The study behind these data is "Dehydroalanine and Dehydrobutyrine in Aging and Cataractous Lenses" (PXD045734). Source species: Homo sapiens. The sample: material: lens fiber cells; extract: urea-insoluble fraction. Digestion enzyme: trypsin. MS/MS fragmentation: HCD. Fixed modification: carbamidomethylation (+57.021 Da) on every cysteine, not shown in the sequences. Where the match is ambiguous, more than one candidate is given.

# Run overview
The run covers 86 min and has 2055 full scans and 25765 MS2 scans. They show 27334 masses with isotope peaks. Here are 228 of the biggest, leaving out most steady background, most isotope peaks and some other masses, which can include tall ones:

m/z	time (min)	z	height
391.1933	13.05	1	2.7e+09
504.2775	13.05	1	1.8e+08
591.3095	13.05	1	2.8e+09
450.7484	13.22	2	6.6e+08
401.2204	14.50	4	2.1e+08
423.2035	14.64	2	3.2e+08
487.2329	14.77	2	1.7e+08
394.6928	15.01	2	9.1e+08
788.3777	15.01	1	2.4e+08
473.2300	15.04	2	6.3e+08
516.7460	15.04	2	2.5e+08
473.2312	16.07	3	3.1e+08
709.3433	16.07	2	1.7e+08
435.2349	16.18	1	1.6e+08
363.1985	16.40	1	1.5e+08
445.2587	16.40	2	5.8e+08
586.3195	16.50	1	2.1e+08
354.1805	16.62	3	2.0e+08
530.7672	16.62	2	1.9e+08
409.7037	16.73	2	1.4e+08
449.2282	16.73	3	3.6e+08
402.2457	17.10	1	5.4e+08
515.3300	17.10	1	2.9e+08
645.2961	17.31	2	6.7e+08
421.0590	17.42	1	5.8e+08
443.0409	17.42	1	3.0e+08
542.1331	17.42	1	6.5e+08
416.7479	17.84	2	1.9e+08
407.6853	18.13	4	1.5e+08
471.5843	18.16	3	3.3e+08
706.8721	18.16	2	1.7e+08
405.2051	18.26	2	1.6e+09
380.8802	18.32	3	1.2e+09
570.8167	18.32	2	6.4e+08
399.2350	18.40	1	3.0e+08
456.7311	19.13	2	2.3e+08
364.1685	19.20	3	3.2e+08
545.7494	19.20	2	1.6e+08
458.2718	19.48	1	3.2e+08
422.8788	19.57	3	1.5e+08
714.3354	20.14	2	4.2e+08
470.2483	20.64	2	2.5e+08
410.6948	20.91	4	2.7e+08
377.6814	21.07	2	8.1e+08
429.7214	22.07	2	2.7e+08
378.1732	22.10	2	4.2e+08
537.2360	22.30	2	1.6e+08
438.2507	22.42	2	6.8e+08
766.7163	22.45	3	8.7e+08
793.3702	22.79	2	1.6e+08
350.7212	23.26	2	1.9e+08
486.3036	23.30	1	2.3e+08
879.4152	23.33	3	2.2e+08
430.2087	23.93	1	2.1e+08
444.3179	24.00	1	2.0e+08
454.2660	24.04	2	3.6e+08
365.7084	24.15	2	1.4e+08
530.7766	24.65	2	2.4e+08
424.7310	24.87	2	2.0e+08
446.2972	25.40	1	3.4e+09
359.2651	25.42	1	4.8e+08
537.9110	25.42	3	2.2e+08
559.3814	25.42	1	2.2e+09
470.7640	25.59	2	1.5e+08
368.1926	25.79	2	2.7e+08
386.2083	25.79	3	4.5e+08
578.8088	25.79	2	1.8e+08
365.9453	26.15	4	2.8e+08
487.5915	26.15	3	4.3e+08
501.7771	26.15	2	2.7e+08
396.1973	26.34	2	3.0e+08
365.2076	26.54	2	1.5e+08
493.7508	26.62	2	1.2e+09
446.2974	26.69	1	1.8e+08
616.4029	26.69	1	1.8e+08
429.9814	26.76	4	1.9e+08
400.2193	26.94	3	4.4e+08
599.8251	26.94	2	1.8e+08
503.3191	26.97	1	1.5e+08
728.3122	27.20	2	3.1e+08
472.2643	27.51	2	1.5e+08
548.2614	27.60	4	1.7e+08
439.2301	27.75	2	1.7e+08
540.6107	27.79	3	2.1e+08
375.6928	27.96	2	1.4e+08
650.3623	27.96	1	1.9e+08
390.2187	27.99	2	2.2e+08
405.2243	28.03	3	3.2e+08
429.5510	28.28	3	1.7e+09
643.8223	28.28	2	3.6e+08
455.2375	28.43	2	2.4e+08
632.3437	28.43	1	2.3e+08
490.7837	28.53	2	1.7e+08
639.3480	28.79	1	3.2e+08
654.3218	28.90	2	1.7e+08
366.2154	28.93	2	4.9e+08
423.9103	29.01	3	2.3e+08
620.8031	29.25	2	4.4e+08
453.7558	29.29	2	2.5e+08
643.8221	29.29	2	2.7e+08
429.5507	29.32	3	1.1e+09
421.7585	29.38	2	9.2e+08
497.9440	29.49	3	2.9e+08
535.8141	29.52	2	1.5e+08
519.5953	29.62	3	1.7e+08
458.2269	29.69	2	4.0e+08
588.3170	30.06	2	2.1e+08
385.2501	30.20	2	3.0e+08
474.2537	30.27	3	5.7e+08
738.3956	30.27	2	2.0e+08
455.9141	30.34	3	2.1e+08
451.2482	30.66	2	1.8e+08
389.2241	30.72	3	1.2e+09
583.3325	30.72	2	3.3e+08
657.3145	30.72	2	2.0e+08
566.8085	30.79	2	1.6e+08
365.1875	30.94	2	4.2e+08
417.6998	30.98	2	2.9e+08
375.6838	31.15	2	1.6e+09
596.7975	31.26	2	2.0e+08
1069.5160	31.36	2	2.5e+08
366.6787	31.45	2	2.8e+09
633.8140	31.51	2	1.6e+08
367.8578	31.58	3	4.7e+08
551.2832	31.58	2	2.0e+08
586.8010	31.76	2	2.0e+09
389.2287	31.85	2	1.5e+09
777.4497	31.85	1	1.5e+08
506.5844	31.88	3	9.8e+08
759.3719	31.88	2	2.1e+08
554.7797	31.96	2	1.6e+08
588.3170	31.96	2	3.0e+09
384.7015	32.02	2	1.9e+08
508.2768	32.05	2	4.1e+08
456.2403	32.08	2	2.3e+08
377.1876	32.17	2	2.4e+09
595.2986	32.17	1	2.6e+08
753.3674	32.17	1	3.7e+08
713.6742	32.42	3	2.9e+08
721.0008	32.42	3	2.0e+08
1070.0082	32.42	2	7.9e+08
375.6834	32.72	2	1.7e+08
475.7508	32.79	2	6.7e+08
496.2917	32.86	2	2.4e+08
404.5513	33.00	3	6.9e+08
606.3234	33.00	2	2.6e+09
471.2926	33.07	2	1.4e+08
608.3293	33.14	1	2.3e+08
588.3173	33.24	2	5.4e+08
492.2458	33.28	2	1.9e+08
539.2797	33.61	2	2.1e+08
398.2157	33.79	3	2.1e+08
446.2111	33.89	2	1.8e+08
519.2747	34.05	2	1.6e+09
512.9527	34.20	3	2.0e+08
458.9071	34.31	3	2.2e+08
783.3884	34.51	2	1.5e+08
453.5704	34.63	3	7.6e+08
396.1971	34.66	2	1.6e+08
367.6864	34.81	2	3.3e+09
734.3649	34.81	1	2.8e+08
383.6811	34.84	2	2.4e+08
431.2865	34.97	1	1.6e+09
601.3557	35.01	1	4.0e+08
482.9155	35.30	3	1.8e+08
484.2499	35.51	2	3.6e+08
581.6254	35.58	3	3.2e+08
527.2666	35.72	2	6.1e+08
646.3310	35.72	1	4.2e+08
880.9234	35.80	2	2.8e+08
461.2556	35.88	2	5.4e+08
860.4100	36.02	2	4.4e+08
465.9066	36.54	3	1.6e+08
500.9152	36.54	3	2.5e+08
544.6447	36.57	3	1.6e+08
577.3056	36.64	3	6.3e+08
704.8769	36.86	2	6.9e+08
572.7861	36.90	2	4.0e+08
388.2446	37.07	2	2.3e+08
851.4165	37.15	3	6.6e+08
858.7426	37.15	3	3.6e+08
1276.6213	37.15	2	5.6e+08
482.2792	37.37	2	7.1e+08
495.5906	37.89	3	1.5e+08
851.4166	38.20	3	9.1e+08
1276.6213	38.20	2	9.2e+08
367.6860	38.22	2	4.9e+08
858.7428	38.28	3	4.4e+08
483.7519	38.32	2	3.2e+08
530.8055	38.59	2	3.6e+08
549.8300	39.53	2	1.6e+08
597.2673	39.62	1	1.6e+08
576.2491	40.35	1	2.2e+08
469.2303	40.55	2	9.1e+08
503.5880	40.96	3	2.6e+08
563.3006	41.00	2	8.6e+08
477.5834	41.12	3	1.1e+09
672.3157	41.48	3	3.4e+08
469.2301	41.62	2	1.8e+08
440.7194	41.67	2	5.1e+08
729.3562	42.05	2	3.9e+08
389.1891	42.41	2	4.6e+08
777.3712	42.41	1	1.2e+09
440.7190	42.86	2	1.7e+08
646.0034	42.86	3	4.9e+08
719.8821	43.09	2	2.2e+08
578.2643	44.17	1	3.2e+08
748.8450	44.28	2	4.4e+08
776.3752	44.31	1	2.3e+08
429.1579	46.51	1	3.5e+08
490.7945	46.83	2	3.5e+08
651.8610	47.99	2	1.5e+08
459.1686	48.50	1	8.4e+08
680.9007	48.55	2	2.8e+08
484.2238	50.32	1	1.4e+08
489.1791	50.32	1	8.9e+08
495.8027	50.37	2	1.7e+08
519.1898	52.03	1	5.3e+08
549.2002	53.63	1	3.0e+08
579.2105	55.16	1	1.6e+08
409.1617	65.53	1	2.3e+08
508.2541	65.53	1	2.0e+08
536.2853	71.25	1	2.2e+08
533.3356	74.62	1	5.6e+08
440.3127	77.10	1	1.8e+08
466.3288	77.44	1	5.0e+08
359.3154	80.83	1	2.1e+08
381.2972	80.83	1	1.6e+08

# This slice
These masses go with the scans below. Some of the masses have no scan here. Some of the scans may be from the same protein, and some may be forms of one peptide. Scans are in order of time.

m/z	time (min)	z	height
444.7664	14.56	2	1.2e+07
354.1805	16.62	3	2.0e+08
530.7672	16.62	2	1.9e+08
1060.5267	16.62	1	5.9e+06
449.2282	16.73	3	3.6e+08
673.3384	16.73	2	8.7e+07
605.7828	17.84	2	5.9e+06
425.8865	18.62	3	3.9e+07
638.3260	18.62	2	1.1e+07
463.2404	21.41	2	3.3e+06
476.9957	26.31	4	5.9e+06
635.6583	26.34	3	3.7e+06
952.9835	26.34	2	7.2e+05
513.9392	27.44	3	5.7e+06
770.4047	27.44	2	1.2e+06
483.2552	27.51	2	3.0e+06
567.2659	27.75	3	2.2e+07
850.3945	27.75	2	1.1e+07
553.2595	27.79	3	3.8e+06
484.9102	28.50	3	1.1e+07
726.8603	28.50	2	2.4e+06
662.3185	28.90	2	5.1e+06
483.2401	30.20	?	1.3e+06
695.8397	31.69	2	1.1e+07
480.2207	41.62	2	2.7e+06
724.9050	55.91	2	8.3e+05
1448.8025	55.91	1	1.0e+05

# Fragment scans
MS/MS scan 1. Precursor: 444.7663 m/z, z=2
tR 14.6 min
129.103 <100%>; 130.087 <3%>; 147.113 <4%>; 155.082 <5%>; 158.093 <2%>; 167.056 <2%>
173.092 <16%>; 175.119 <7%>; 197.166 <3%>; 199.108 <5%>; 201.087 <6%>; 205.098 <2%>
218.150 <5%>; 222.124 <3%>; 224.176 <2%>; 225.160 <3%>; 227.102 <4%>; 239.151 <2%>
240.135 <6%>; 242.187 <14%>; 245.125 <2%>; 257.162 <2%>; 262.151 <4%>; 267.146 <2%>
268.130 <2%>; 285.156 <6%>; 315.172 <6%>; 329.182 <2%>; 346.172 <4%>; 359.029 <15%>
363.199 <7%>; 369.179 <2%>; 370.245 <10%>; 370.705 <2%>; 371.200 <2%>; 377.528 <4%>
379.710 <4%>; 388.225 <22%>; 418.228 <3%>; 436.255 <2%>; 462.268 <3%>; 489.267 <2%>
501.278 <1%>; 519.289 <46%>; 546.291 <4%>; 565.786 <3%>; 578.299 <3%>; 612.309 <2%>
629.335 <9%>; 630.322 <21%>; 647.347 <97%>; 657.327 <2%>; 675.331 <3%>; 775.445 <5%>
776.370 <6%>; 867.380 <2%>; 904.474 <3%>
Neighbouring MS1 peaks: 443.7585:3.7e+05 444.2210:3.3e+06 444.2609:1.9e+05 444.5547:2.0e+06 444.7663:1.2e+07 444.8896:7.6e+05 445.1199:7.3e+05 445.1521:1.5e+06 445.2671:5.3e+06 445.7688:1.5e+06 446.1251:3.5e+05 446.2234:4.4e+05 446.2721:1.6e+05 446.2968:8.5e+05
Rank 1: LKQGVTSR
Assignment confidence: 0.99
Also possible: none in contention
Protein: Gap junction alpha-3 protein (GJA3, Q9Y6H8)
Annotated peaks: y1-NH3 158.093, y1 175.119, b2-H2O 224.176, b2-NH3 225.160, b2 242.187, y2-NH3 245.125, internal-KQ 257.162, y2 262.151, internal-QGV 285.156, y6-H2O^2 315.172, y3-NH3 346.172, y3 363.199, b3 370.245, y7-NH3^2 379.710, y7^2 388.225, precursor-NH3^2 436.255, y4 462.268, y5-H2O 501.278, y5 519.289, y6-H2O 629.335, y6-NH3 630.322, y6 647.347, y7 775.445
Further peaks fit a co-eluting peptide: AEPEKTEGAAEAK (3+, m/z 444.22): y1 147.113, b2 201.087, y2 218.150, y4 418.228, y5 489.267, y6 546.291, y7 675.331, y9 904.474

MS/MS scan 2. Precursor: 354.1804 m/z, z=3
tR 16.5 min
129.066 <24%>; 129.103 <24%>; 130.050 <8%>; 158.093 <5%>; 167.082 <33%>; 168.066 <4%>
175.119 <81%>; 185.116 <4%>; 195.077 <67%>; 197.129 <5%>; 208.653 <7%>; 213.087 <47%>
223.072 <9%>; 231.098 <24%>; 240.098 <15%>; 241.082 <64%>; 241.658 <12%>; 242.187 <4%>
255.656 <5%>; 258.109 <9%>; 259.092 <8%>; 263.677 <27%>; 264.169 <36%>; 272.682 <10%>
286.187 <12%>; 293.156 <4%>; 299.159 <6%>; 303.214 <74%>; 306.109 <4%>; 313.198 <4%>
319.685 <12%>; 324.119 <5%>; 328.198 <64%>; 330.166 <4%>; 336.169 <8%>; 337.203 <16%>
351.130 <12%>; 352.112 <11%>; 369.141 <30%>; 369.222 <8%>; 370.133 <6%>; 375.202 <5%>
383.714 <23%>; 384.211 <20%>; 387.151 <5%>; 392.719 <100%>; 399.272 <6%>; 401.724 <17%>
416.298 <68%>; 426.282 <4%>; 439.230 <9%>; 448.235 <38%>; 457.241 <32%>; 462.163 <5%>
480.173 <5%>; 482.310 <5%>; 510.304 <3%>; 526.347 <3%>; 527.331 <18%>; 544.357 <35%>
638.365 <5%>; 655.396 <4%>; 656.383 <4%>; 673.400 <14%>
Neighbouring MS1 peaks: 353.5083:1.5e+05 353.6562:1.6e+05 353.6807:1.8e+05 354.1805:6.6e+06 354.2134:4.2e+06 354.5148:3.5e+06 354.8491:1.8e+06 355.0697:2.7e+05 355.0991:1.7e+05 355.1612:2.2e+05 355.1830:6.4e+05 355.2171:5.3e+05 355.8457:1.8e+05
Rank 1: EEEEQLKR
Assignment confidence: 0.99
Also possible: none in contention
Protein: Gap junction alpha-3 protein (GJA3, Q9Y6H8)
Annotated peaks: y1-NH3 158.093, y1 175.119, y3^2 208.653, a2 231.098, internal-EQ-H2O 240.098, b2-H2O 241.082, internal-LK 242.187, internal-EQ 258.109, b2 259.092, y4-NH3^2 264.169, y4^2 272.682, y2-NH3 286.187, y2 303.214, y5-H2O^2 328.198, y5^2 337.203, internal-EEQ-H2O 369.141, internal-EEQ 387.151, y6-H2O^2 392.719, y3-NH3 399.272, y6^2 401.724, y3 416.298, y7-H2O^2 457.241, y4-H2O 526.347, y4-NH3 527.331, y4 544.357, y5 673.400

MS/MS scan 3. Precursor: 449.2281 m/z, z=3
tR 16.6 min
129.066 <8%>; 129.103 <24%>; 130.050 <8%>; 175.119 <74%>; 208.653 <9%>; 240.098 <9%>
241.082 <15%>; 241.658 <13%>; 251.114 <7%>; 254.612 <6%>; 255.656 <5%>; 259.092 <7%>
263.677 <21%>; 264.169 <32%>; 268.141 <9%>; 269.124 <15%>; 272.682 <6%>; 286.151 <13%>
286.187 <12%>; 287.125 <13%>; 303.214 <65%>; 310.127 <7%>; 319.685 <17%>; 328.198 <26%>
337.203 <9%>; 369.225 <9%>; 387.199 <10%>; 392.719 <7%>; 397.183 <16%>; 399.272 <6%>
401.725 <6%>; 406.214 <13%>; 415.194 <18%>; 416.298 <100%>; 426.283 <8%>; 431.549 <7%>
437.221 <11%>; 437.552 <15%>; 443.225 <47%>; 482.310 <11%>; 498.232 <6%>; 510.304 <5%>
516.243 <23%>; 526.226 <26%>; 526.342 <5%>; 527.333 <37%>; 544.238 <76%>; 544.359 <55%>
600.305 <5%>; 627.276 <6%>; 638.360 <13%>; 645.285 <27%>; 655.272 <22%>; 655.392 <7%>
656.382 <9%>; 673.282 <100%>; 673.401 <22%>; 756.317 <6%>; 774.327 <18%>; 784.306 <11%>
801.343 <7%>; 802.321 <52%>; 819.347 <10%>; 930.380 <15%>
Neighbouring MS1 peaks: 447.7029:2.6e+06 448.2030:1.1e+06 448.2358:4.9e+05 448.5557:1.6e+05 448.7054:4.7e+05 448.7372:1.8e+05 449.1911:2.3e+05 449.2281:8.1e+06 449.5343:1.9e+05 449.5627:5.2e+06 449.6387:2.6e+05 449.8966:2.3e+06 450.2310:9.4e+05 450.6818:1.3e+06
Compared with scan 2, this peptide measures about 285.14 Da heavier. Recurring here: scan 2's y2, y3, y3^2, y4, y4^2, y5, y5^2 and y6^2. Shifted by that mass: that scan's b2 to 544.238 (b4 here).
Rank 1: EREEEEQLKR
Assignment confidence: 0.99
Also possible: none in contention
Protein: Gap junction alpha-3 protein (GJA3, Q9Y6H8)
Annotated peaks: y1 175.119, y3^2 208.653, internal-EE-H2O 241.082, internal-EE 259.092, y4-NH3^2 264.169, b2-H2O 268.141, b2-NH3 269.124, y4^2 272.682, b2 286.151, y2-NH3 286.187, y2 303.214, y5-H2O^2 328.198, y5^2 337.203, a3 387.199, y6-H2O^2 392.719, b3-H2O 397.183, y3-NH3 399.272, y6^2 401.725, y9^3 406.214, b3 415.194, y3 416.298, precursor-H2O^3 443.225, a4 516.243, b4-H2O 526.226, y4-NH3 527.333, b4 544.238, y4 544.359, y9-NH3^2 600.305, a5 645.285, b5-H2O 655.272, y5-H2O 655.392, b5 673.282, y5 673.401, a6 774.327, b6-H2O 784.306, b6 802.321, b7 930.380

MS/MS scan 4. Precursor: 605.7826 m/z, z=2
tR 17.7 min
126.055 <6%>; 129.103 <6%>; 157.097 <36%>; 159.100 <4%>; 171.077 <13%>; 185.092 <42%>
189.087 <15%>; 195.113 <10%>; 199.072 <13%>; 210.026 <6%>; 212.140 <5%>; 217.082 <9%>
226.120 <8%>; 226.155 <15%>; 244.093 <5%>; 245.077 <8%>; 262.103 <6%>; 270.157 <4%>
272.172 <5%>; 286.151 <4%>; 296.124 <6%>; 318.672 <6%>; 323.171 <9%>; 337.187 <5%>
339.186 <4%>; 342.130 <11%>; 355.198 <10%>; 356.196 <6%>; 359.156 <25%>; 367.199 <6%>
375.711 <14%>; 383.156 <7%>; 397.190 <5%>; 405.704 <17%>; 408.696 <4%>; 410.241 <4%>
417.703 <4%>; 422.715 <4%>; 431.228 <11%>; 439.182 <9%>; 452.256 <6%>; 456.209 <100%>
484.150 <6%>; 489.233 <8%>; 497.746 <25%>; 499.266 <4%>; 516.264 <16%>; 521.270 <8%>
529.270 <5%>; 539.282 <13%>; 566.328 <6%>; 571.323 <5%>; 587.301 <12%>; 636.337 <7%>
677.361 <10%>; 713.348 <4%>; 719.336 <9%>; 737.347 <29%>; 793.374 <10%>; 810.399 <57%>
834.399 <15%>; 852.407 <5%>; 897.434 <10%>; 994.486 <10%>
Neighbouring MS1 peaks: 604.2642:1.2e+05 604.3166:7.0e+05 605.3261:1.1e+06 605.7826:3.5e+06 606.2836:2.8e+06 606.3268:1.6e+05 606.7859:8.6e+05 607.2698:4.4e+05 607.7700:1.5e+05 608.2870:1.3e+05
Rank 1: ESPSPKEPPQD
Assignment confidence: 0.99
Also possible: none in contention
Protein: Gap junction alpha-3 protein (GJA3, Q9Y6H8)
Annotated peaks: internal-SP-CO 157.097, internal-SP 185.092, a2 189.087, internal-PP 195.113, b2-H2O 199.072, b2 217.082, internal-PQ 226.120, internal-PK 226.155, y2-H2O 244.093, y2-NH3 245.077, y2 262.103, b3-H2O 296.124, internal-PPQ 323.171, internal-PKE-H2O 337.187, y3-NH3 342.130, internal-PKE 355.198, y3 359.156, b4-H2O 383.156, y7-NH3^2 397.190, y7^2 405.704, internal-PSPK 410.241, b8-H2O^2 417.703, y4-NH3 439.182, y4 456.209, y9-NH3^2 489.233, y9^2 497.746, internal-PSPKE 539.282, internal-PSPKEP 636.337, internal-PKEPPQ 677.361, y6 713.348, b7-H2O 737.347, y7-NH3 793.374, y7 810.399, b8-H2O 834.399, b8 852.407, y8 897.434, y9 994.486

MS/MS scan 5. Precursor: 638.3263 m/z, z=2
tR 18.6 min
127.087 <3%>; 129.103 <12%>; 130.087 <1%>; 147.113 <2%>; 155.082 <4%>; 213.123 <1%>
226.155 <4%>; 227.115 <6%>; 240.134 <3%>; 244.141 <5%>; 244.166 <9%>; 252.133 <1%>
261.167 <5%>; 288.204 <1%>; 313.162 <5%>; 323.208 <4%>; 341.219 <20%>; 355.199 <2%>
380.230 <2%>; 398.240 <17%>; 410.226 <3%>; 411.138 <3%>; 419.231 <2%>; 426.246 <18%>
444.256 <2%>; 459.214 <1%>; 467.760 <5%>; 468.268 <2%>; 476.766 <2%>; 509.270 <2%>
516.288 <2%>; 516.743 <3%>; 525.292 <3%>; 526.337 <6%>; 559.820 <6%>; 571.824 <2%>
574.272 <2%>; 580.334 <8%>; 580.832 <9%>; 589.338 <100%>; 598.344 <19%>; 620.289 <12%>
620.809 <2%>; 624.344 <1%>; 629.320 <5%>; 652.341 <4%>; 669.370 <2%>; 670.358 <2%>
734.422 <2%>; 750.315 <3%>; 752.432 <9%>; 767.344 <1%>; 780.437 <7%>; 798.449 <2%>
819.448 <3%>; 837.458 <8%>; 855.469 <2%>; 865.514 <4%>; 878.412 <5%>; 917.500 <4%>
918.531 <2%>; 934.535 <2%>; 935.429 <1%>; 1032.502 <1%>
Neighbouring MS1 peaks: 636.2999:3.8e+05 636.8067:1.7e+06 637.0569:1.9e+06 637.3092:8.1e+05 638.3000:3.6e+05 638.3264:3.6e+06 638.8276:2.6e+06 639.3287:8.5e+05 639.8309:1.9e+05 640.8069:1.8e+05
Rank 1: SRS(+79.97)LPEKGPPK
Assignment confidence: 0.99
Also possible: none in contention
Protein: Filensin (BFSP1, Q12934)
Annotated peaks: internal-GP-CO 127.087, y1-H2O 129.103, y1-NH3 130.087, y1 147.113, internal-GP 155.082, y2-H2O 226.155, b2-NH3 227.115, b2 244.141, y2 244.166, internal-GPP 252.133, b3-H3PO4 313.162, y3-H2O 323.208, y3 341.219, internal-PEK 355.199, y4-H2O 380.230, y4 398.240, b3 411.138, b8-H3PO4^2 419.231, b4-H3PO4 426.246, b8-H2O^2 459.214, b9-H3PO4^2 467.760, internal-PEKGP 509.270, b10-H3PO4^2 516.288, b9^2 516.743, y5 526.337, precursor-H3PO4^2 589.338, precursor-H2O^2 629.320, b6-H3PO4 652.341, y7-H2O 734.422, b6 750.315, y7 752.432, b7-H3PO4 780.437, b8-H3PO4 837.458, y8 865.514, b7 878.412, y9-H3PO4 934.535, b8 935.429

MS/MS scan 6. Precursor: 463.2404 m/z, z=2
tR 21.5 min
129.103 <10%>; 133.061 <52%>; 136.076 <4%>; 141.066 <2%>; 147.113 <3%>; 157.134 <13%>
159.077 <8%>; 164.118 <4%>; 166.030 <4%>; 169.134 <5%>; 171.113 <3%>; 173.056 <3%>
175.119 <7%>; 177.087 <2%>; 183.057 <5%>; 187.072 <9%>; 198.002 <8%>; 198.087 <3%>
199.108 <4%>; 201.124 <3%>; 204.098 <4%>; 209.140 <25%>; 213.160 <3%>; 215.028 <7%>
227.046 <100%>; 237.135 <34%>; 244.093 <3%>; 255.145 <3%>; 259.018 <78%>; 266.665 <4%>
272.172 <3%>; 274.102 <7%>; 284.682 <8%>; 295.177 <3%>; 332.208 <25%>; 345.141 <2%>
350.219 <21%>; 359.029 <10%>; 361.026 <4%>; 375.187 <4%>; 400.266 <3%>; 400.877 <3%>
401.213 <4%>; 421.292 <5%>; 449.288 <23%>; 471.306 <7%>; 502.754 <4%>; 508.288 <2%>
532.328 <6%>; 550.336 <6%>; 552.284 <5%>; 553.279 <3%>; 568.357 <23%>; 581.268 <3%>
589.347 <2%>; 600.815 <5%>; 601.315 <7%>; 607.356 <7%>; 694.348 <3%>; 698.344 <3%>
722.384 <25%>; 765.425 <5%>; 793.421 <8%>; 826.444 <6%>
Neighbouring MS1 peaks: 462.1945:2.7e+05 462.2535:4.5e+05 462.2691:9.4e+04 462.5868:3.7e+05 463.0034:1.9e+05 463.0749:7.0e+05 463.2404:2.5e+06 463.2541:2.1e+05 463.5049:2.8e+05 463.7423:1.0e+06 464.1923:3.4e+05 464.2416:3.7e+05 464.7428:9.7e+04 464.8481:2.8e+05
Rank 1: HVLVTGDAN
Assignment confidence: 0.99
Also possible: none in contention
Protein: Filensin (BFSP1, Q12934)
Annotated peaks: y1 133.061, y2-NH3 187.072, y2 204.098, a2 209.140, b2 237.135, internal-GDA 244.093, b5-H2O^2 266.665, internal-TGD 274.102, b6-H2O^2 295.177, b3-H2O 332.208, internal-TGDA 345.141, b3 350.219, a4 421.292, b4 449.288, b5-H2O 532.328, b5 550.336, b6-H2O 589.347, b6 607.356, b7 722.384, a8 765.425, b8 793.421

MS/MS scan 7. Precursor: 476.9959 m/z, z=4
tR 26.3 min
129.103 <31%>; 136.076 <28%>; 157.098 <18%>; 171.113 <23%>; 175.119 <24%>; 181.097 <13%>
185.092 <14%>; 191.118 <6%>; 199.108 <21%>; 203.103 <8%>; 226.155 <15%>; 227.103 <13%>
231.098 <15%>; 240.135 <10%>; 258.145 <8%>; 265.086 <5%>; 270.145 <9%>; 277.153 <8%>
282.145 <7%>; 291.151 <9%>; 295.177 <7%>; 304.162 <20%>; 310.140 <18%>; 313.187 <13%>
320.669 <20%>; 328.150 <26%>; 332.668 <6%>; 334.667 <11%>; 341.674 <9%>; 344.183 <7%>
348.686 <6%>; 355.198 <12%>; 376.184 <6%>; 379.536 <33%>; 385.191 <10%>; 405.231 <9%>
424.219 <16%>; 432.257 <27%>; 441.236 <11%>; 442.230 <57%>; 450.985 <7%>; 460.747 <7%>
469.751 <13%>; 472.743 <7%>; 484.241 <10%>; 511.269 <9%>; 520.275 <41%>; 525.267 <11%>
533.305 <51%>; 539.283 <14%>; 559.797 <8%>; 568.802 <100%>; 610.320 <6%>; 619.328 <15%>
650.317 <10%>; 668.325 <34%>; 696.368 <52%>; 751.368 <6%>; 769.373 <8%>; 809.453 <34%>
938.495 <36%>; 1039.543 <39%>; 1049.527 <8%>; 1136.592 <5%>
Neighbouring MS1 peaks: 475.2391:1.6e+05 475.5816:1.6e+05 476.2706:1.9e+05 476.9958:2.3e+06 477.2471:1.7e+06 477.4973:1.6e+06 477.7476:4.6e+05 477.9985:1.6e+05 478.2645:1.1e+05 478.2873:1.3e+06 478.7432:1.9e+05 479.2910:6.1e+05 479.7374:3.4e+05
Rank 1: SPKEPETPTELYTKER
Assignment confidence: 0.95
Also possible: PSKEPETPTELYTKER (0.05)
The order of two neighbouring residues is in doubt.
Protein: Filensin (BFSP1, Q12934)
Annotated peaks, assuming the first: immonium Y 136.076, b3^2 157.098, internal-TP-CO 171.113, y1 175.119, internal-TP-H2O 181.097, b2 185.092, internal-TP 199.108, internal-ET-CO 203.103, internal-PK 226.155, internal-EP 227.103, internal-ET 231.098, internal-KE-H2O 240.135, internal-KE 258.145, b5^2 270.145, internal-LY 277.153, b3-H2O 295.177, y2 304.162, internal-PET-H2O 310.140, b3 313.187, internal-PET 328.150, b6^2 334.667, internal-TEL 344.183, y5^2 348.686, internal-PKE 355.198, b7-H2O^2 376.184, y9^3 379.536, b7^2 385.191, y6^2 405.231, b4-H2O 424.219, y3 432.257, internal-PTEL 441.236, b4 442.230, y7-H2O^2 460.747, y7^2 469.751, precursor-NH3^4 472.743, b9^2 484.241, y8-H2O^2 511.269, y8^2 520.275, y4 533.305, b5 539.283, y9-H2O^2 559.797, y9^2 568.802, y10-H2O^2 610.320, y10^2 619.328, b6-H2O 650.317, b6 668.325, y5 696.368, b7-H2O 751.368, b7 769.373, y6 809.453, y7 938.495, y8 1039.543, y9 1136.592

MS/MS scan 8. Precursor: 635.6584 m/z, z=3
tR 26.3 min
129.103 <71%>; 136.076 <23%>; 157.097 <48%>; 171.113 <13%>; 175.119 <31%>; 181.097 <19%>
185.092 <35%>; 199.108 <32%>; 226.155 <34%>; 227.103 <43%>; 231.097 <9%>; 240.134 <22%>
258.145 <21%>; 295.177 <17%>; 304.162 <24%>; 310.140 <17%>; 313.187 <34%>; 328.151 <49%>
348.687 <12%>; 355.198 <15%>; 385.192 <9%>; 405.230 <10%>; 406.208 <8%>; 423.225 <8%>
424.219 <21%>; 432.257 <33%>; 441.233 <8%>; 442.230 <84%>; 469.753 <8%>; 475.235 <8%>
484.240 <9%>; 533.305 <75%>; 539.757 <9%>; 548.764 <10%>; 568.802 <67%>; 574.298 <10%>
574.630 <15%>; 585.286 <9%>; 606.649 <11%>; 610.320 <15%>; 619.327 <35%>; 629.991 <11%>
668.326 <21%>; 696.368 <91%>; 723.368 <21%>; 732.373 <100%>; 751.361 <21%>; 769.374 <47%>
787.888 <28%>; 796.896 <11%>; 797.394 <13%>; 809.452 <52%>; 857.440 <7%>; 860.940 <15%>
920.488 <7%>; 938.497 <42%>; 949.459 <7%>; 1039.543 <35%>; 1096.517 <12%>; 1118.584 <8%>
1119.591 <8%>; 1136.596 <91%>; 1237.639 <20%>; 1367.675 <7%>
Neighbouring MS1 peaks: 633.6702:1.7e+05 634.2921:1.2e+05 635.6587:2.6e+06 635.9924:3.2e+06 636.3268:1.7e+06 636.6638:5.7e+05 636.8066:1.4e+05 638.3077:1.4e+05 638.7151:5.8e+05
Same neutral mass as scan 7, in a different charge state and at about the same time. Shared peaks include that scan's y6, y6^2, y7, y7^2, y8, y9, y9^2 and y10^2.
Rank 1: SPKEPETPTELYTKER
Assignment confidence: 0.99
Also possible: none in contention
Protein: Filensin (BFSP1, Q12934)
Annotated peaks: immonium Y 136.076, b3^2 157.097, internal-TP-CO 171.113, y1 175.119, internal-TP-H2O 181.097, b2 185.092, internal-TP 199.108, internal-PK 226.155, internal-EP 227.103, internal-ET 231.097, internal-KE-H2O 240.134, internal-KE 258.145, b3-H2O 295.177, y2 304.162, internal-PET-H2O 310.140, b3 313.187, internal-PET 328.151, y5^2 348.687, internal-PKE 355.198, b7^2 385.192, y6^2 405.230, b4-H2O 424.219, y3 432.257, internal-PTEL 441.233, b4 442.230, y7^2 469.753, b9-H2O^2 475.235, b9^2 484.240, y4 533.305, b10-H2O^2 539.757, b10^2 548.764, y9^2 568.802, y14^3 574.298, y14^3+i 574.630, y15^3 606.649, y10-H2O^2 610.320, y10^2 619.327, b6 668.326, y5 696.368, y12-H2O^2 723.368, y12^2 732.373, b7-H2O 751.361, b7 769.374, y13-H2O^2 787.888, y13^2 796.896, y13^2+i 797.394, y6 809.452, y14^2 860.940, y7-H2O 920.488, y7 938.497, b9-H2O 949.459, y8 1039.543, b10 1096.517, y9-H2O 1118.584, y9-H2O+i 1119.591, y9 1136.596, y10 1237.639

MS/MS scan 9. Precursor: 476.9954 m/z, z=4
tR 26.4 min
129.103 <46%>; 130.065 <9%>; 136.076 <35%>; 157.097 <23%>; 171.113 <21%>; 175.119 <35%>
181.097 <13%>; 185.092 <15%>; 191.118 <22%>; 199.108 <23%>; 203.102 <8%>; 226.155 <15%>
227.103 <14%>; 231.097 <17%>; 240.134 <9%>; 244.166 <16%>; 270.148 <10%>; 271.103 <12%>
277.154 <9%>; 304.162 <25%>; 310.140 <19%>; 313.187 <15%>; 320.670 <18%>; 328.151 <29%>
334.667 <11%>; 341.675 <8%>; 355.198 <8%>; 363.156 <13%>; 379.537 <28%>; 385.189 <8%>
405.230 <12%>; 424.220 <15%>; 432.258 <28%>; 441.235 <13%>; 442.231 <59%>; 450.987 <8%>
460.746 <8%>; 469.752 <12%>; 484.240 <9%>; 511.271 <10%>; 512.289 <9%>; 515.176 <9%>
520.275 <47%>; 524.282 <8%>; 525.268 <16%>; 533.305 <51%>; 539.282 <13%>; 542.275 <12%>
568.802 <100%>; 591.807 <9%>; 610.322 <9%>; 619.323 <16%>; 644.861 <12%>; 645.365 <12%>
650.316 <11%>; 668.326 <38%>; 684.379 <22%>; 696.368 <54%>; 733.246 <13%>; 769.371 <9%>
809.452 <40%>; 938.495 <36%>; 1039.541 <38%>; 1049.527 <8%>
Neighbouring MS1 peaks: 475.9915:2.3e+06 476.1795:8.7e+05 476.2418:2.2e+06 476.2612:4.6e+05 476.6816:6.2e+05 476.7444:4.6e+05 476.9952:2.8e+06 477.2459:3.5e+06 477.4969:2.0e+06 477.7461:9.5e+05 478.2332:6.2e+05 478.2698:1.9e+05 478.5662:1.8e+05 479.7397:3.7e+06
The same neutral mass as scan 8, in a different charge state and at about the same time. The peaks in common include scan 8's y5, y6, y6^2, y7, y7^2, y8, y9^2 and y10^2.
Rank 1: SPKEPETPTELYTKER
Assignment confidence: 0.95
Also possible: none in contention
Protein: Filensin (BFSP1, Q12934)
Annotated peaks: immonium Y 136.076, b3^2 157.097, internal-TP-CO 171.113, y1 175.119, internal-TP-H2O 181.097, b2 185.092, internal-TP 199.108, internal-ET-CO 203.102, internal-PK 226.155, internal-EP 227.103, internal-ET 231.097, b5^2 270.148, internal-LY 277.154, y2 304.162, internal-PET-H2O 310.140, b3 313.187, internal-PET 328.151, b6^2 334.667, internal-PKE 355.198, y9^3 379.537, b7^2 385.189, y6^2 405.230, b4-H2O 424.220, y3 432.258, internal-PTEL 441.235, b4 442.231, y7-H2O^2 460.746, y7^2 469.752, b9^2 484.240, y8-H2O^2 511.271, y8^2 520.275, y4 533.305, b5 539.282, y9^2 568.802, y10-H2O^2 610.322, y10^2 619.323, b6-H2O 650.316, b6 668.326, y5 696.368, b7 769.371, y6 809.452, y7 938.495, y8 1039.541

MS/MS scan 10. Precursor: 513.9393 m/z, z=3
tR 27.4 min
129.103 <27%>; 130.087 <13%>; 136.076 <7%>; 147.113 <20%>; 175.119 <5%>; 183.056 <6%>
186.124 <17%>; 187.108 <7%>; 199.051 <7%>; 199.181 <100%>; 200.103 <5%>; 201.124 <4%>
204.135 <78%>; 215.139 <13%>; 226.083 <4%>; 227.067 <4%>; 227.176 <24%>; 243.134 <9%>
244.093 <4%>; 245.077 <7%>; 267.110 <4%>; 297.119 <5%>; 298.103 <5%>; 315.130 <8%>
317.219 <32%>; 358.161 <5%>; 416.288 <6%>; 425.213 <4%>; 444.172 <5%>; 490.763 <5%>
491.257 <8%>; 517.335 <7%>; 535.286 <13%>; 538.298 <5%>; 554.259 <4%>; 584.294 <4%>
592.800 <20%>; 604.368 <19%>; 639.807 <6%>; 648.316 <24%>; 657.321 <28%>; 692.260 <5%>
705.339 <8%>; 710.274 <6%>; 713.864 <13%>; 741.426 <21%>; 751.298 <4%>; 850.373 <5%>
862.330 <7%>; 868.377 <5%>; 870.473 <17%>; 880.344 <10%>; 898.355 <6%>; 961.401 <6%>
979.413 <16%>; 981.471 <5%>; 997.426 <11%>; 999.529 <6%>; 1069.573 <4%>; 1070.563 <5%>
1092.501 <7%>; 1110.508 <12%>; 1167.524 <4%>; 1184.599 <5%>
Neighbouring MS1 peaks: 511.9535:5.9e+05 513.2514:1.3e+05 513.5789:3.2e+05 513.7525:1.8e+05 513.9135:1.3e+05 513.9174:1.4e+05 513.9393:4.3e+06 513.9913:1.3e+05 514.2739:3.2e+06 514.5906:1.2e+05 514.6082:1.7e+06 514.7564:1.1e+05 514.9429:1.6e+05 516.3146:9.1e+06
Rank 1: LLEN(+0.98)AQEHSTVIGK
Assignment confidence: 0.90
Also possible: LLENAQ(+0.98)EHSTVIGK (0.10)
Same sequence; the site is what is uncertain.
Protein: Gap junction alpha-3 protein (GJA3, Q9Y6H8)
Annotated peaks, assuming the first: y1-H2O 129.103, y1-NH3 130.087, y1 147.113, y2-H2O 186.124, y2-NH3 187.108, a2 199.181, internal-AQ 200.103, internal-TV 201.124, y2 204.135, internal-LE-CO 215.139, internal-EN(+0.98)-H2O 227.067, b2 227.176, internal-LE 243.134, internal-EN(+0.98) 245.077, internal-EH 267.110, internal-N(+0.98)AQ 315.130, y3 317.219, internal-LEN(+0.98) 358.161, y4 416.288, internal-HSTV 425.213, internal-EN(+0.98)AQ 444.172, y9-H2O^2 490.763, y9-NH3^2 491.257, y5 517.335, y10^2 535.286, y11^2 592.800, y6 604.368, y12-H2O^2 648.316, y12^2 657.321, y13^2 713.864, y7 741.426, y8 870.473, y10 1069.573, y11 1184.599

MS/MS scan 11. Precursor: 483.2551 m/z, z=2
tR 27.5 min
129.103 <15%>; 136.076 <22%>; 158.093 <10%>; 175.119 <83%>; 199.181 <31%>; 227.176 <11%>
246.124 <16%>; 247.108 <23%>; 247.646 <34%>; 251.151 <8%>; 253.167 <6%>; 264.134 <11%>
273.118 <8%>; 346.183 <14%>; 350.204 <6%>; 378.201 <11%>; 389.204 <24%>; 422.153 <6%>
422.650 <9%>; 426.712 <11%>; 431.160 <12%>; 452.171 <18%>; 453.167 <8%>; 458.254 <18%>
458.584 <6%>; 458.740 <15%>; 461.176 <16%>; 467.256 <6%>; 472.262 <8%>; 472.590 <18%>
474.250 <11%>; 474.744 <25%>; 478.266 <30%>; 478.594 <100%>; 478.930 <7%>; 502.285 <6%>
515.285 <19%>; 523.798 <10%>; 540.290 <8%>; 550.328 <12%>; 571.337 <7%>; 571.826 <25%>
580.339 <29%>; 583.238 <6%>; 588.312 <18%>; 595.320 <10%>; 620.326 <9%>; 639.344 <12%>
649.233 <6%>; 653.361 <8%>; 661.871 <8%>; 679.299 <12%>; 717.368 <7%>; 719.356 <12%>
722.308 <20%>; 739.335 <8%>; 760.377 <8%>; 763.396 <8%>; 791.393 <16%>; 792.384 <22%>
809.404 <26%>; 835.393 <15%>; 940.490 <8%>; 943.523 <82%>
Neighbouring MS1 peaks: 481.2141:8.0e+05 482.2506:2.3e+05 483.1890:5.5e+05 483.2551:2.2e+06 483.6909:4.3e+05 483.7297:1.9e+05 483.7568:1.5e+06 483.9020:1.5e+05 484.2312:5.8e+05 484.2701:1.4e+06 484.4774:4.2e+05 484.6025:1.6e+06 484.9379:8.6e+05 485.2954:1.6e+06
Rank 1: IIEIEGNR plus a sodium ion in place of a proton (+21.982 Da), site not determined
Assignment confidence: 0.90
Also possible: none in contention
Protein: Filensin (BFSP1, Q12934)
Annotated peaks: y1-NH3 158.093, y1 175.119, a2 199.181, b2 227.176, y3 346.183, a3 350.204, b3 378.201, y7^2 426.712, precursor-H2O^2 474.250, precursor-NH3^2 474.744, y5 588.312, b5 620.326, y6-NH3 722.308, y6 739.335, a7 763.396, b7 791.393, y7-NH3 835.393

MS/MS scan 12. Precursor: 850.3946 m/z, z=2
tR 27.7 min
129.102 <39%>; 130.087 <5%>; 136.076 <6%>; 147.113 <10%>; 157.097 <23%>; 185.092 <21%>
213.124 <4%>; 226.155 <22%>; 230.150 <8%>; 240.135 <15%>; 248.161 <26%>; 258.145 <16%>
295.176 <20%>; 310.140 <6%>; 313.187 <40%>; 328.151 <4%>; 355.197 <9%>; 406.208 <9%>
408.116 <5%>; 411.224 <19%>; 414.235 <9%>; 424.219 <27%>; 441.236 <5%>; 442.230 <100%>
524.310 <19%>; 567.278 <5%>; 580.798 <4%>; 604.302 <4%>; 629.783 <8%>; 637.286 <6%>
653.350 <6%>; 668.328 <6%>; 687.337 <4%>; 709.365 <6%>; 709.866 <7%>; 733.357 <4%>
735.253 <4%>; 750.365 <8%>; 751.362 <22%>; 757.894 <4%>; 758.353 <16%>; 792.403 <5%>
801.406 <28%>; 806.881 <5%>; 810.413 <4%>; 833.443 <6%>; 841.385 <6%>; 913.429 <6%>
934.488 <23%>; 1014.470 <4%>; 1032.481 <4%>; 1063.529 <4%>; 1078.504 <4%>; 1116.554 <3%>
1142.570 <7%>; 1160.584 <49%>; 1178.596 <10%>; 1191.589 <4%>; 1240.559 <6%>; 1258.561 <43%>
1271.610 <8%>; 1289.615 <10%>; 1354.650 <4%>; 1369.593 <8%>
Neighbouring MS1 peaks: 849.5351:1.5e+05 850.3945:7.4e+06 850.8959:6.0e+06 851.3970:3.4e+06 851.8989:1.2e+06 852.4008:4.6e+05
Compared with scan 9, the neutral mass is about 205.18 Da lighter. The peaks in common include scan 9's b2, b3, b4 and b6.
Rank 1: SPKEPET(+79.97)PTELYTK
Assignment confidence: 0.85
Also possible: SPKEPETPT(+79.97)ELYTK (0.15)
Same sequence; the site is what is uncertain.
Protein: Filensin (BFSP1, Q12934)
Annotated peaks, assuming the first: y1-H2O 129.102, y1-NH3 130.087, immonium Y 136.076, y1 147.113, a2 157.097, b2 185.092, internal-PK 226.155, y2-H2O 230.150, internal-KE-H2O 240.135, y2 248.161, internal-KE 258.145, b3-H2O 295.176, internal-PTE-H2O 310.140, b3 313.187, internal-PTE 328.151, internal-PKE 355.197, internal-PET(+79.97) 408.116, y3 411.224, a4 414.235, b4-H2O 424.219, internal-PTEL 441.236, b4 442.230, y4 524.310, y10-H3PO4^2 580.798, internal-PTELY 604.302, y10^2 629.783, y5 653.350, b6 668.328, y12-H3PO4^2 709.365, y12-H3PO4^2+i 709.866, b7-H3PO4 751.362, y13-H3PO4^2 757.894, y12^2 758.353, precursor-H3PO4^2 801.406, y13^2 806.881, y7-H2O 833.443, precursor-H2O^2 841.385, y8-H3PO4 934.488, y9-H3PO4 1063.529, b10-H3PO4 1078.504, y10-H3PO4 1160.584, b11-H3PO4 1191.589, y10-H2O 1240.559, y10 1258.561, b12-H3PO4 1354.650, y11-H2O 1369.593

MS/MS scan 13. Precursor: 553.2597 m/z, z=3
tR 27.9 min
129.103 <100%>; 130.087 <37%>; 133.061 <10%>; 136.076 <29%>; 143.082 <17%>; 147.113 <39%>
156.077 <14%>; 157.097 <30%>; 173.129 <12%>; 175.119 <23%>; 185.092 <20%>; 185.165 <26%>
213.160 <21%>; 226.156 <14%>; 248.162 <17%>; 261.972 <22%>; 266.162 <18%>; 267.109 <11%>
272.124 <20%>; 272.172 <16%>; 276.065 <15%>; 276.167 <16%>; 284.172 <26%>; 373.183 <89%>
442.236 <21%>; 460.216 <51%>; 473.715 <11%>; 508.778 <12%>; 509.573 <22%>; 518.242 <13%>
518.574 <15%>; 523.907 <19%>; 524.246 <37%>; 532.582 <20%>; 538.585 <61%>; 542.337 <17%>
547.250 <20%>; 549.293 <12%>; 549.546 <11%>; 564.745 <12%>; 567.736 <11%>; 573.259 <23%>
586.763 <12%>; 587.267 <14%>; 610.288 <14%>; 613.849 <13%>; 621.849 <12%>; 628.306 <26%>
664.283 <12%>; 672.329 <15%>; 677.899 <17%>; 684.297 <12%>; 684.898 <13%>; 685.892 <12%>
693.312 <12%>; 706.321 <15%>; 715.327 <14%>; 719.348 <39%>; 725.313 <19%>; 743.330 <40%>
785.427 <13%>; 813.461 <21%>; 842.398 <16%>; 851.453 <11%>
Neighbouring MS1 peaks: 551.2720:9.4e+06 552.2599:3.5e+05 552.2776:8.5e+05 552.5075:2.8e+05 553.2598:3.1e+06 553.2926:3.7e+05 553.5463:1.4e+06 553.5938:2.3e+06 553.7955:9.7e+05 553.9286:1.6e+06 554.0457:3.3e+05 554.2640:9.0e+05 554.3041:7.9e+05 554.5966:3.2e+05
Against scan 12, this peptide measures about 42.02 Da lighter. Recurring here: that scan's b2, y1 and y2.
Rank 1: SPKEPETPTELYTK with a calcium ion in place of two protons (+37.947 Da); the site is not settled
Assignment confidence: 0.75
Also possible: none in contention
Protein: Filensin (BFSP1, Q12934), if the peptide is right
Annotated peaks: y1-H2O 129.103, y1-NH3 130.087, immonium Y 136.076, y1 147.113, b3^2 157.097, b2 185.092, y2 248.162, y13^3 524.246, b10^2 567.736, y7 851.453

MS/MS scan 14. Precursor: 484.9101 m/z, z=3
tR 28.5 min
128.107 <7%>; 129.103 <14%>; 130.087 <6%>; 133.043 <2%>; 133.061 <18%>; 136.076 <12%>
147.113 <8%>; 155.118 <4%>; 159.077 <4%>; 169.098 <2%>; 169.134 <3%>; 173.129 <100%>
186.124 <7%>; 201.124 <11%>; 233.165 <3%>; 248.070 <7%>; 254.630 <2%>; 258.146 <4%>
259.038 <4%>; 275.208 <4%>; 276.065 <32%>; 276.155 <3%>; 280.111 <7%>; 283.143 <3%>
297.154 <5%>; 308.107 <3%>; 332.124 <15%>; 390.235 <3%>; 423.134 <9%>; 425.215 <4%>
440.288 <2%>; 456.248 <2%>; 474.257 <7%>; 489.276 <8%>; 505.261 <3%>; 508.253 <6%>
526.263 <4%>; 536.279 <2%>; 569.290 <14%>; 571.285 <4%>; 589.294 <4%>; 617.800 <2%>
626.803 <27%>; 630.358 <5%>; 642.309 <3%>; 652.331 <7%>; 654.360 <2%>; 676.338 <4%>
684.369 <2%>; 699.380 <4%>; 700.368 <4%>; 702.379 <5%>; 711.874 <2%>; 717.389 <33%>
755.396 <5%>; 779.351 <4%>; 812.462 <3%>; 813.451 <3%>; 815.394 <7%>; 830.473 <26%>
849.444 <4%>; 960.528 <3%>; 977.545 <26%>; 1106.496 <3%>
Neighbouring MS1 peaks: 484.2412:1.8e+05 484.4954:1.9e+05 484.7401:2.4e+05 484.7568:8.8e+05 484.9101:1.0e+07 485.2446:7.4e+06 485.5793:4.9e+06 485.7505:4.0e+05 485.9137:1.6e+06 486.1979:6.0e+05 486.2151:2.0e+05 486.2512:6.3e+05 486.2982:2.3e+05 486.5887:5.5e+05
Rank 1: TVDCFISRPTEK
Assignment confidence: 0.99
Also possible: none in contention
Protein: Gap junction alpha-3 protein (GJA3, Q9Y6H8)
Annotated peaks: y1-H2O 129.103, y1-NH3 130.087, immonium C(cam) 133.043, y1 147.113, a2 173.129, b2 201.124, internal-DC-CO 248.070, y2-H2O 258.146, internal-DC 276.065, y2 276.155, internal-CF-CO 280.111, internal-CF 308.107, internal-DCF 423.134, y4-H2O 456.248, y4 474.257, y8^2 489.276, y9^2 569.290, y10-H2O^2 617.800, y10^2 626.803, y5 630.358, y11^2 676.338, y6-H2O 699.380, y6-NH3 700.368, y6 717.389, y7-H2O 812.462, y7-NH3 813.451, y7 830.473, y8 977.545

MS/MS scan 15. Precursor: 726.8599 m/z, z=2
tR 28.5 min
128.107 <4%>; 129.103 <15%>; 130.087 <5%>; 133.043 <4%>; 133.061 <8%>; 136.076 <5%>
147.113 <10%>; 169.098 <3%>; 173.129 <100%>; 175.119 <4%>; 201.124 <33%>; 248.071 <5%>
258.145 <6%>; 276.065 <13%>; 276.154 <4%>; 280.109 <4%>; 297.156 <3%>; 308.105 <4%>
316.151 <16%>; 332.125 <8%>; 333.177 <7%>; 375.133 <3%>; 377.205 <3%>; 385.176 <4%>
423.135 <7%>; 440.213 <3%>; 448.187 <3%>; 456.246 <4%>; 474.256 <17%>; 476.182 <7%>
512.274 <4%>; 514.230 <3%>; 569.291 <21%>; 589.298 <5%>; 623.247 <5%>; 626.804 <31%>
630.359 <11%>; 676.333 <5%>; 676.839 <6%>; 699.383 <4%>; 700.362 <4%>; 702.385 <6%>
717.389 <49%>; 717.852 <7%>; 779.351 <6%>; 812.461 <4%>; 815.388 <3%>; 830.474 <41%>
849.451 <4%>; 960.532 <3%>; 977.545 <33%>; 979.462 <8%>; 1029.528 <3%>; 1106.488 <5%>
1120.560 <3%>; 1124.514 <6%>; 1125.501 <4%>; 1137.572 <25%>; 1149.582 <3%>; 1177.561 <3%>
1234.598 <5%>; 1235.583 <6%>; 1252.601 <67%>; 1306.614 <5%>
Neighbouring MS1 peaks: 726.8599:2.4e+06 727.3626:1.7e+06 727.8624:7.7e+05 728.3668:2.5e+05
The same neutral mass as scan 14, in a different charge state and at about the same time. The peaks in common include that scan's y4, y5, y6, y7, y8, y9^2, y10^2 and y11^2.
Rank 1: TVDCFISRPTEK
Assignment confidence: 0.99
Also possible: none in contention
Protein: Gap junction alpha-3 protein (GJA3, Q9Y6H8)
Annotated peaks: y1-H2O 129.103, y1-NH3 130.087, immonium C(cam) 133.043, y1 147.113, a2 173.129, b2 201.124, internal-DC-CO 248.071, y2-H2O 258.145, internal-DC 276.065, y2 276.154, internal-CF 308.105, b3 316.151, internal-VDC 375.133, y3 377.205, internal-DCF 423.135, a4 448.187, y4-H2O 456.246, y4 474.256, b4 476.182, y9^2 569.291, b5 623.247, y10^2 626.804, y5 630.359, y11^2 676.333, y11^2+i 676.839, y6-H2O 699.383, y6-NH3 700.362, y6 717.389, precursor-H2O^2 717.852, y7-H2O 812.461, y7 830.474, y8 977.545, b8 979.462, y9 1137.572, b10 1177.561, y10-H2O 1234.598, y10-NH3 1235.583, y10 1252.601, b11 1306.614

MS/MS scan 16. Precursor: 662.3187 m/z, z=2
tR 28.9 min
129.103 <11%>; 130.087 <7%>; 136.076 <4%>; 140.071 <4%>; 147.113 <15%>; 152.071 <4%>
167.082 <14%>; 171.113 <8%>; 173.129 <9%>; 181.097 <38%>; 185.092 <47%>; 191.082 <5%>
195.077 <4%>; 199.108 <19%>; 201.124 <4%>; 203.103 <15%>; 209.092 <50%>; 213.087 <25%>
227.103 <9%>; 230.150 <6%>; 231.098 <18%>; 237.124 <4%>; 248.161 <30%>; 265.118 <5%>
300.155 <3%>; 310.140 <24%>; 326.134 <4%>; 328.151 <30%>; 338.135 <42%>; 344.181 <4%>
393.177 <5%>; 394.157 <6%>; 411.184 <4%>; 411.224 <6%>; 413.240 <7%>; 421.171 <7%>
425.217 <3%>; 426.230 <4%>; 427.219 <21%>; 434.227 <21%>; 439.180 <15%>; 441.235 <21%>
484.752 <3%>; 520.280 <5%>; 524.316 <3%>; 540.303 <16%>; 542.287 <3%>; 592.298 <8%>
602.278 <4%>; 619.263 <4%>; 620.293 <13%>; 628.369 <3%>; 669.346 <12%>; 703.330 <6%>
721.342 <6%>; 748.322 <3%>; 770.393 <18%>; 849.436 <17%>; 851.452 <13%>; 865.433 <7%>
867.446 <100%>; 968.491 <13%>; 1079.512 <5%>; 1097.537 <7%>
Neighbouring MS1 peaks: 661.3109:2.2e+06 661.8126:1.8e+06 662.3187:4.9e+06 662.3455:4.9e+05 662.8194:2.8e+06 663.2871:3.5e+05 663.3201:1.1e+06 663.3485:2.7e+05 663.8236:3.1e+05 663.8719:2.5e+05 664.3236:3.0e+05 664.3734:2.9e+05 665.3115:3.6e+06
Rank 1: unknown

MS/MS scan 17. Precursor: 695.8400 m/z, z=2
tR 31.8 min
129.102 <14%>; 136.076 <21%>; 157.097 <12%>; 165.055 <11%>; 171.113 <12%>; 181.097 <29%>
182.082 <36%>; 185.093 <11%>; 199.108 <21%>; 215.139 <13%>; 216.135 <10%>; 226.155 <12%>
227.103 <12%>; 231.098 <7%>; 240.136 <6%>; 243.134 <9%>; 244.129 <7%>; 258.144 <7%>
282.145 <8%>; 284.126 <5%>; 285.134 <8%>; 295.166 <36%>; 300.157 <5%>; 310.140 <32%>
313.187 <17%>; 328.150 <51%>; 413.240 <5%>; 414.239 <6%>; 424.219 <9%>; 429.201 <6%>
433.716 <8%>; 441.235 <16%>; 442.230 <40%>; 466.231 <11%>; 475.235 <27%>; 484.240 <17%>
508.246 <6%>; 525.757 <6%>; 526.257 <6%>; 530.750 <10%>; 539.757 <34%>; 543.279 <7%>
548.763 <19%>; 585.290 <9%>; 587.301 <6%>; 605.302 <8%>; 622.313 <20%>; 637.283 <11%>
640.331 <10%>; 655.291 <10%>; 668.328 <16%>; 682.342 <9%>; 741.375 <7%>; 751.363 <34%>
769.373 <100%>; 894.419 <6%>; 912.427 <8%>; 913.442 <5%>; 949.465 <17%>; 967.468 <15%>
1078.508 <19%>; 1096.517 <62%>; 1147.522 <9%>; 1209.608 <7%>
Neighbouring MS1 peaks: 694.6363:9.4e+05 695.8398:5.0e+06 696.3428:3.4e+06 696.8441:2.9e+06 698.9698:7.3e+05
Compared with scan 9, the neutral mass is about 514.29 Da lighter. Recurring here: scan 9's b2, b3, b4, b6, b7 and b9^2. Moved by the same mass: scan 9's y5 to 182.082 (y1 here), y6 to 295.166 (y2 here).
Rank 1: SPKEPETPTELY
Assignment confidence: 0.99
Also possible: none in contention
Protein: Filensin (BFSP1, Q12934)
Annotated peaks: immonium Y 136.076, a2 157.097, internal-TP-CO 171.113, internal-TP-H2O 181.097, y1 182.082, b2 185.093, internal-TP 199.108, internal-EL-CO 215.139, internal-PK 226.155, internal-EP 227.103, internal-ET 231.098, internal-KE-H2O 240.136, internal-EL 243.134, internal-KE 258.144, internal-TPT-H2O 282.145, y2 295.166, internal-TPT 300.157, internal-PET-H2O 310.140, b3 313.187, internal-PET 328.150, a4 414.239, b4-H2O 424.219, internal-ETPT 429.201, b8^2 433.716, internal-PTEL 441.235, b4 442.230, b9-H2O^2 475.235, b9^2 484.240, b10-H2O^2 539.757, b10^2 548.763, b11^2 605.302, y5 622.313, a6 640.331, internal-PETPTE 655.291, b6 668.328, internal-PKEPET 682.342, a7 741.375, b7-H2O 751.363, b7 769.373, b9 967.468, b10 1096.517, b11 1209.608

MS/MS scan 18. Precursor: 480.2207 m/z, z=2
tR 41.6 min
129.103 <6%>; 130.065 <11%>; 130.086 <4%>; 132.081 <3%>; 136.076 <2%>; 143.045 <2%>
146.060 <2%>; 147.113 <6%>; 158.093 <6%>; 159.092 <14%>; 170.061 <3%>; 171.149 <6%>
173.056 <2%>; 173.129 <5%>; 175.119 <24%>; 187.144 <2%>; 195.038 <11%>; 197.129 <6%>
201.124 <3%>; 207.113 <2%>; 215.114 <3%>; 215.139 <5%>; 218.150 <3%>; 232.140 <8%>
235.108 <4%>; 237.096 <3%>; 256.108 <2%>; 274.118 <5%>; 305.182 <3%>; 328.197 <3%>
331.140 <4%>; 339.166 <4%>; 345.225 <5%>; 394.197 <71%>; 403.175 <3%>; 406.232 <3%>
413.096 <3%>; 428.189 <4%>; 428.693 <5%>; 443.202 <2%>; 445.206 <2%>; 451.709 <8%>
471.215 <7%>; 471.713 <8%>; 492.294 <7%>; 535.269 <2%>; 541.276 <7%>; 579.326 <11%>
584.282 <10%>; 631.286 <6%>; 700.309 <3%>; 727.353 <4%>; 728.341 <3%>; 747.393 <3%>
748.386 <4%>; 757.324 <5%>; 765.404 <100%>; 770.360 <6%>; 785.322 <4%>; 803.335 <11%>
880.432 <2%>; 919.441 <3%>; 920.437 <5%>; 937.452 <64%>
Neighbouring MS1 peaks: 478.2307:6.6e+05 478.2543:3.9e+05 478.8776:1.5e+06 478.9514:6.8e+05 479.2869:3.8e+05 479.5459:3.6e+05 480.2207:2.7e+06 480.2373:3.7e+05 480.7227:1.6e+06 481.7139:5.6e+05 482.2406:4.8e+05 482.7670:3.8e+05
Rank 1: GDWSFLGR plus a sodium ion in place of a proton (+21.982 Da), site not determined
Assignment confidence: 0.90
Also possible: none in contention
Protein: Gap junction alpha-3 protein (GJA3, Q9Y6H8)
Annotated peaks: y1-NH3 158.093, immonium W 159.092, y1 175.119, b2 195.038, internal-SF-CO 207.113, y2-NH3 215.114, y2 232.140, internal-SF 235.108, internal-WS-H2O 256.108, internal-WS 274.118, y3-NH3 328.197, y3 345.225, y7-NH3^2 443.202, y7^2 451.709, precursor-H2O^2 471.215, precursor-NH3^2 471.713, y4 492.294, y5 579.326, y6-H2O 747.393, y6-NH3 748.386, a7 757.324, y6 765.404, b7 785.322

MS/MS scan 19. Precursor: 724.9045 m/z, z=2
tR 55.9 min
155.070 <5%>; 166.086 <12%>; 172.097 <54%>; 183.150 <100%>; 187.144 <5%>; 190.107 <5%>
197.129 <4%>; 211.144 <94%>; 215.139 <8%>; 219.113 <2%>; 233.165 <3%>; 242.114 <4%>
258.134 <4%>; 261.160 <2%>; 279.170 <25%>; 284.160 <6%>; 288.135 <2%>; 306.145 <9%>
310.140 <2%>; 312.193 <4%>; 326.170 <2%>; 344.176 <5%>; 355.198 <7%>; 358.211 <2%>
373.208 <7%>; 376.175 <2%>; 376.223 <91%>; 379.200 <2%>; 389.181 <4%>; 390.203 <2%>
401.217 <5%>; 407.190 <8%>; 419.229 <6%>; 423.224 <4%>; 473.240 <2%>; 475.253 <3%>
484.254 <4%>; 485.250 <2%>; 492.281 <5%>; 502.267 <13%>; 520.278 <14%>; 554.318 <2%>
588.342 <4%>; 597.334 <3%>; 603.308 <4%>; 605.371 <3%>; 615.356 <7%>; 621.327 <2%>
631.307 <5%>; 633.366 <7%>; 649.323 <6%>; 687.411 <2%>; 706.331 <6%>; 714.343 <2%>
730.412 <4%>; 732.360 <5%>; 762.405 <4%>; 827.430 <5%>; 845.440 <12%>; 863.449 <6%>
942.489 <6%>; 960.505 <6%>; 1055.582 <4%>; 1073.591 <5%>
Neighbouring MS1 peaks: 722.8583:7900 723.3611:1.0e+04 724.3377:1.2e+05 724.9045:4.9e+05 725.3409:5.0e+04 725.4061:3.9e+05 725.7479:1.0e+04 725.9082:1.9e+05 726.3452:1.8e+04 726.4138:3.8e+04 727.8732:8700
Rank 1: LTSAFIETPIPLF
Assignment confidence: 0.99
Also possible: none in contention
Protein: Filensin (BFSP1, Q12934)
Annotated peaks: y1 166.086, a2 187.144, b2-H2O 197.129, b2 215.139, y2-H2O 261.160, y2 279.170, b3-H2O 284.160, internal-SAF-H2O 288.135, internal-SAF 306.145, internal-TPI 312.193, b4-H2O 355.198, y3-H2O 358.211, b4 373.208, y3 376.223, internal-FIE 390.203, internal-TSAF 407.190, internal-SAFI 419.229, a5 492.281, b5-H2O 502.267, b5 520.278, b6-H2O 615.356, b6 633.366, y6 687.411, b7 762.405, b8-H2O 845.440, b8 863.449, b9-H2O 942.489, b9 960.505, b10-H2O 1055.582, b10 1073.591

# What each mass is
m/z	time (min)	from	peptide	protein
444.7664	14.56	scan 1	LKQGVTSR	GJA3
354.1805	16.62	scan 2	EEEEQLKR	GJA3
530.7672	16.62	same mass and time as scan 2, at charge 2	EEEEQLKR	GJA3
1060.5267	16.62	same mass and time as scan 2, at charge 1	EEEEQLKR	GJA3
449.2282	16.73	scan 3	EREEEEQLKR	GJA3
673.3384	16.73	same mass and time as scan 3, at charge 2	EREEEEQLKR	GJA3
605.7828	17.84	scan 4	ESPSPKEPPQD	GJA3
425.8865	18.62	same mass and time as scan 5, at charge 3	SRS(+79.97)LPEKGPPK	BFSP1
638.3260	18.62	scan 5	SRS(+79.97)LPEKGPPK	BFSP1
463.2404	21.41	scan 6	HVLVTGDAN	BFSP1
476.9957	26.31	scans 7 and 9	SPKEPETPTELYTKER	BFSP1
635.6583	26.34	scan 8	SPKEPETPTELYTKER	BFSP1
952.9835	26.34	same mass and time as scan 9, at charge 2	SPKEPETPTELYTKER	BFSP1
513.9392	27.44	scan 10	LLEN(+0.98)AQEHSTVIGK (site uncertain)	GJA3
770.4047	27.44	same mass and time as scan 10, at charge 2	LLEN(+0.98)AQEHSTVIGK (site uncertain)	GJA3
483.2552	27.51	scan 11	IIEIEGNR, carrying a sodium ion in place of a proton (+21.982 Da) at an undetermined site	BFSP1
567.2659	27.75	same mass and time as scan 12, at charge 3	SPKEPET(+79.97)PTELYTK (site uncertain)	BFSP1
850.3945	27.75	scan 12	SPKEPET(+79.97)PTELYTK (site uncertain)	BFSP1
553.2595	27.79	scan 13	SPKEPETPTELYTK + a calcium ion in place of two protons (+37.947 Da) (site open) (uncertain)	BFSP1, if the peptide is right
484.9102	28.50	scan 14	TVDCFISRPTEK	GJA3
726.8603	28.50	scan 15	TVDCFISRPTEK	GJA3
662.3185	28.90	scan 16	unknown	-
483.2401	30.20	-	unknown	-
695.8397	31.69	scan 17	SPKEPETPTELY	BFSP1
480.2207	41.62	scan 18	GDWSFLGR + a sodium ion in place of a proton (+21.982 Da) (site open)	GJA3
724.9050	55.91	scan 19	LTSAFIETPIPLF	BFSP1
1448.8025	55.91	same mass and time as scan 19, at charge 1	LTSAFIETPIPLF	BFSP1

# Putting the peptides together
- Scans 1, 2, 3, 4, 10, 14, 15 and 18: 7 peptides of Gap junction alpha-3 protein (GJA3, Q9Y6H8). These scans cover residues 2-23, 108-128, 189-200 and 230-237 of its 435 residues.
- Scans 5, 6, 7, 8, 9, 11, 12, 17 and 19: 7 peptides of Filensin (BFSP1, Q12934). These scans cover residues 312-332, 454-478 and 605-615 of its 665 residues. Scan 13 may belong here too.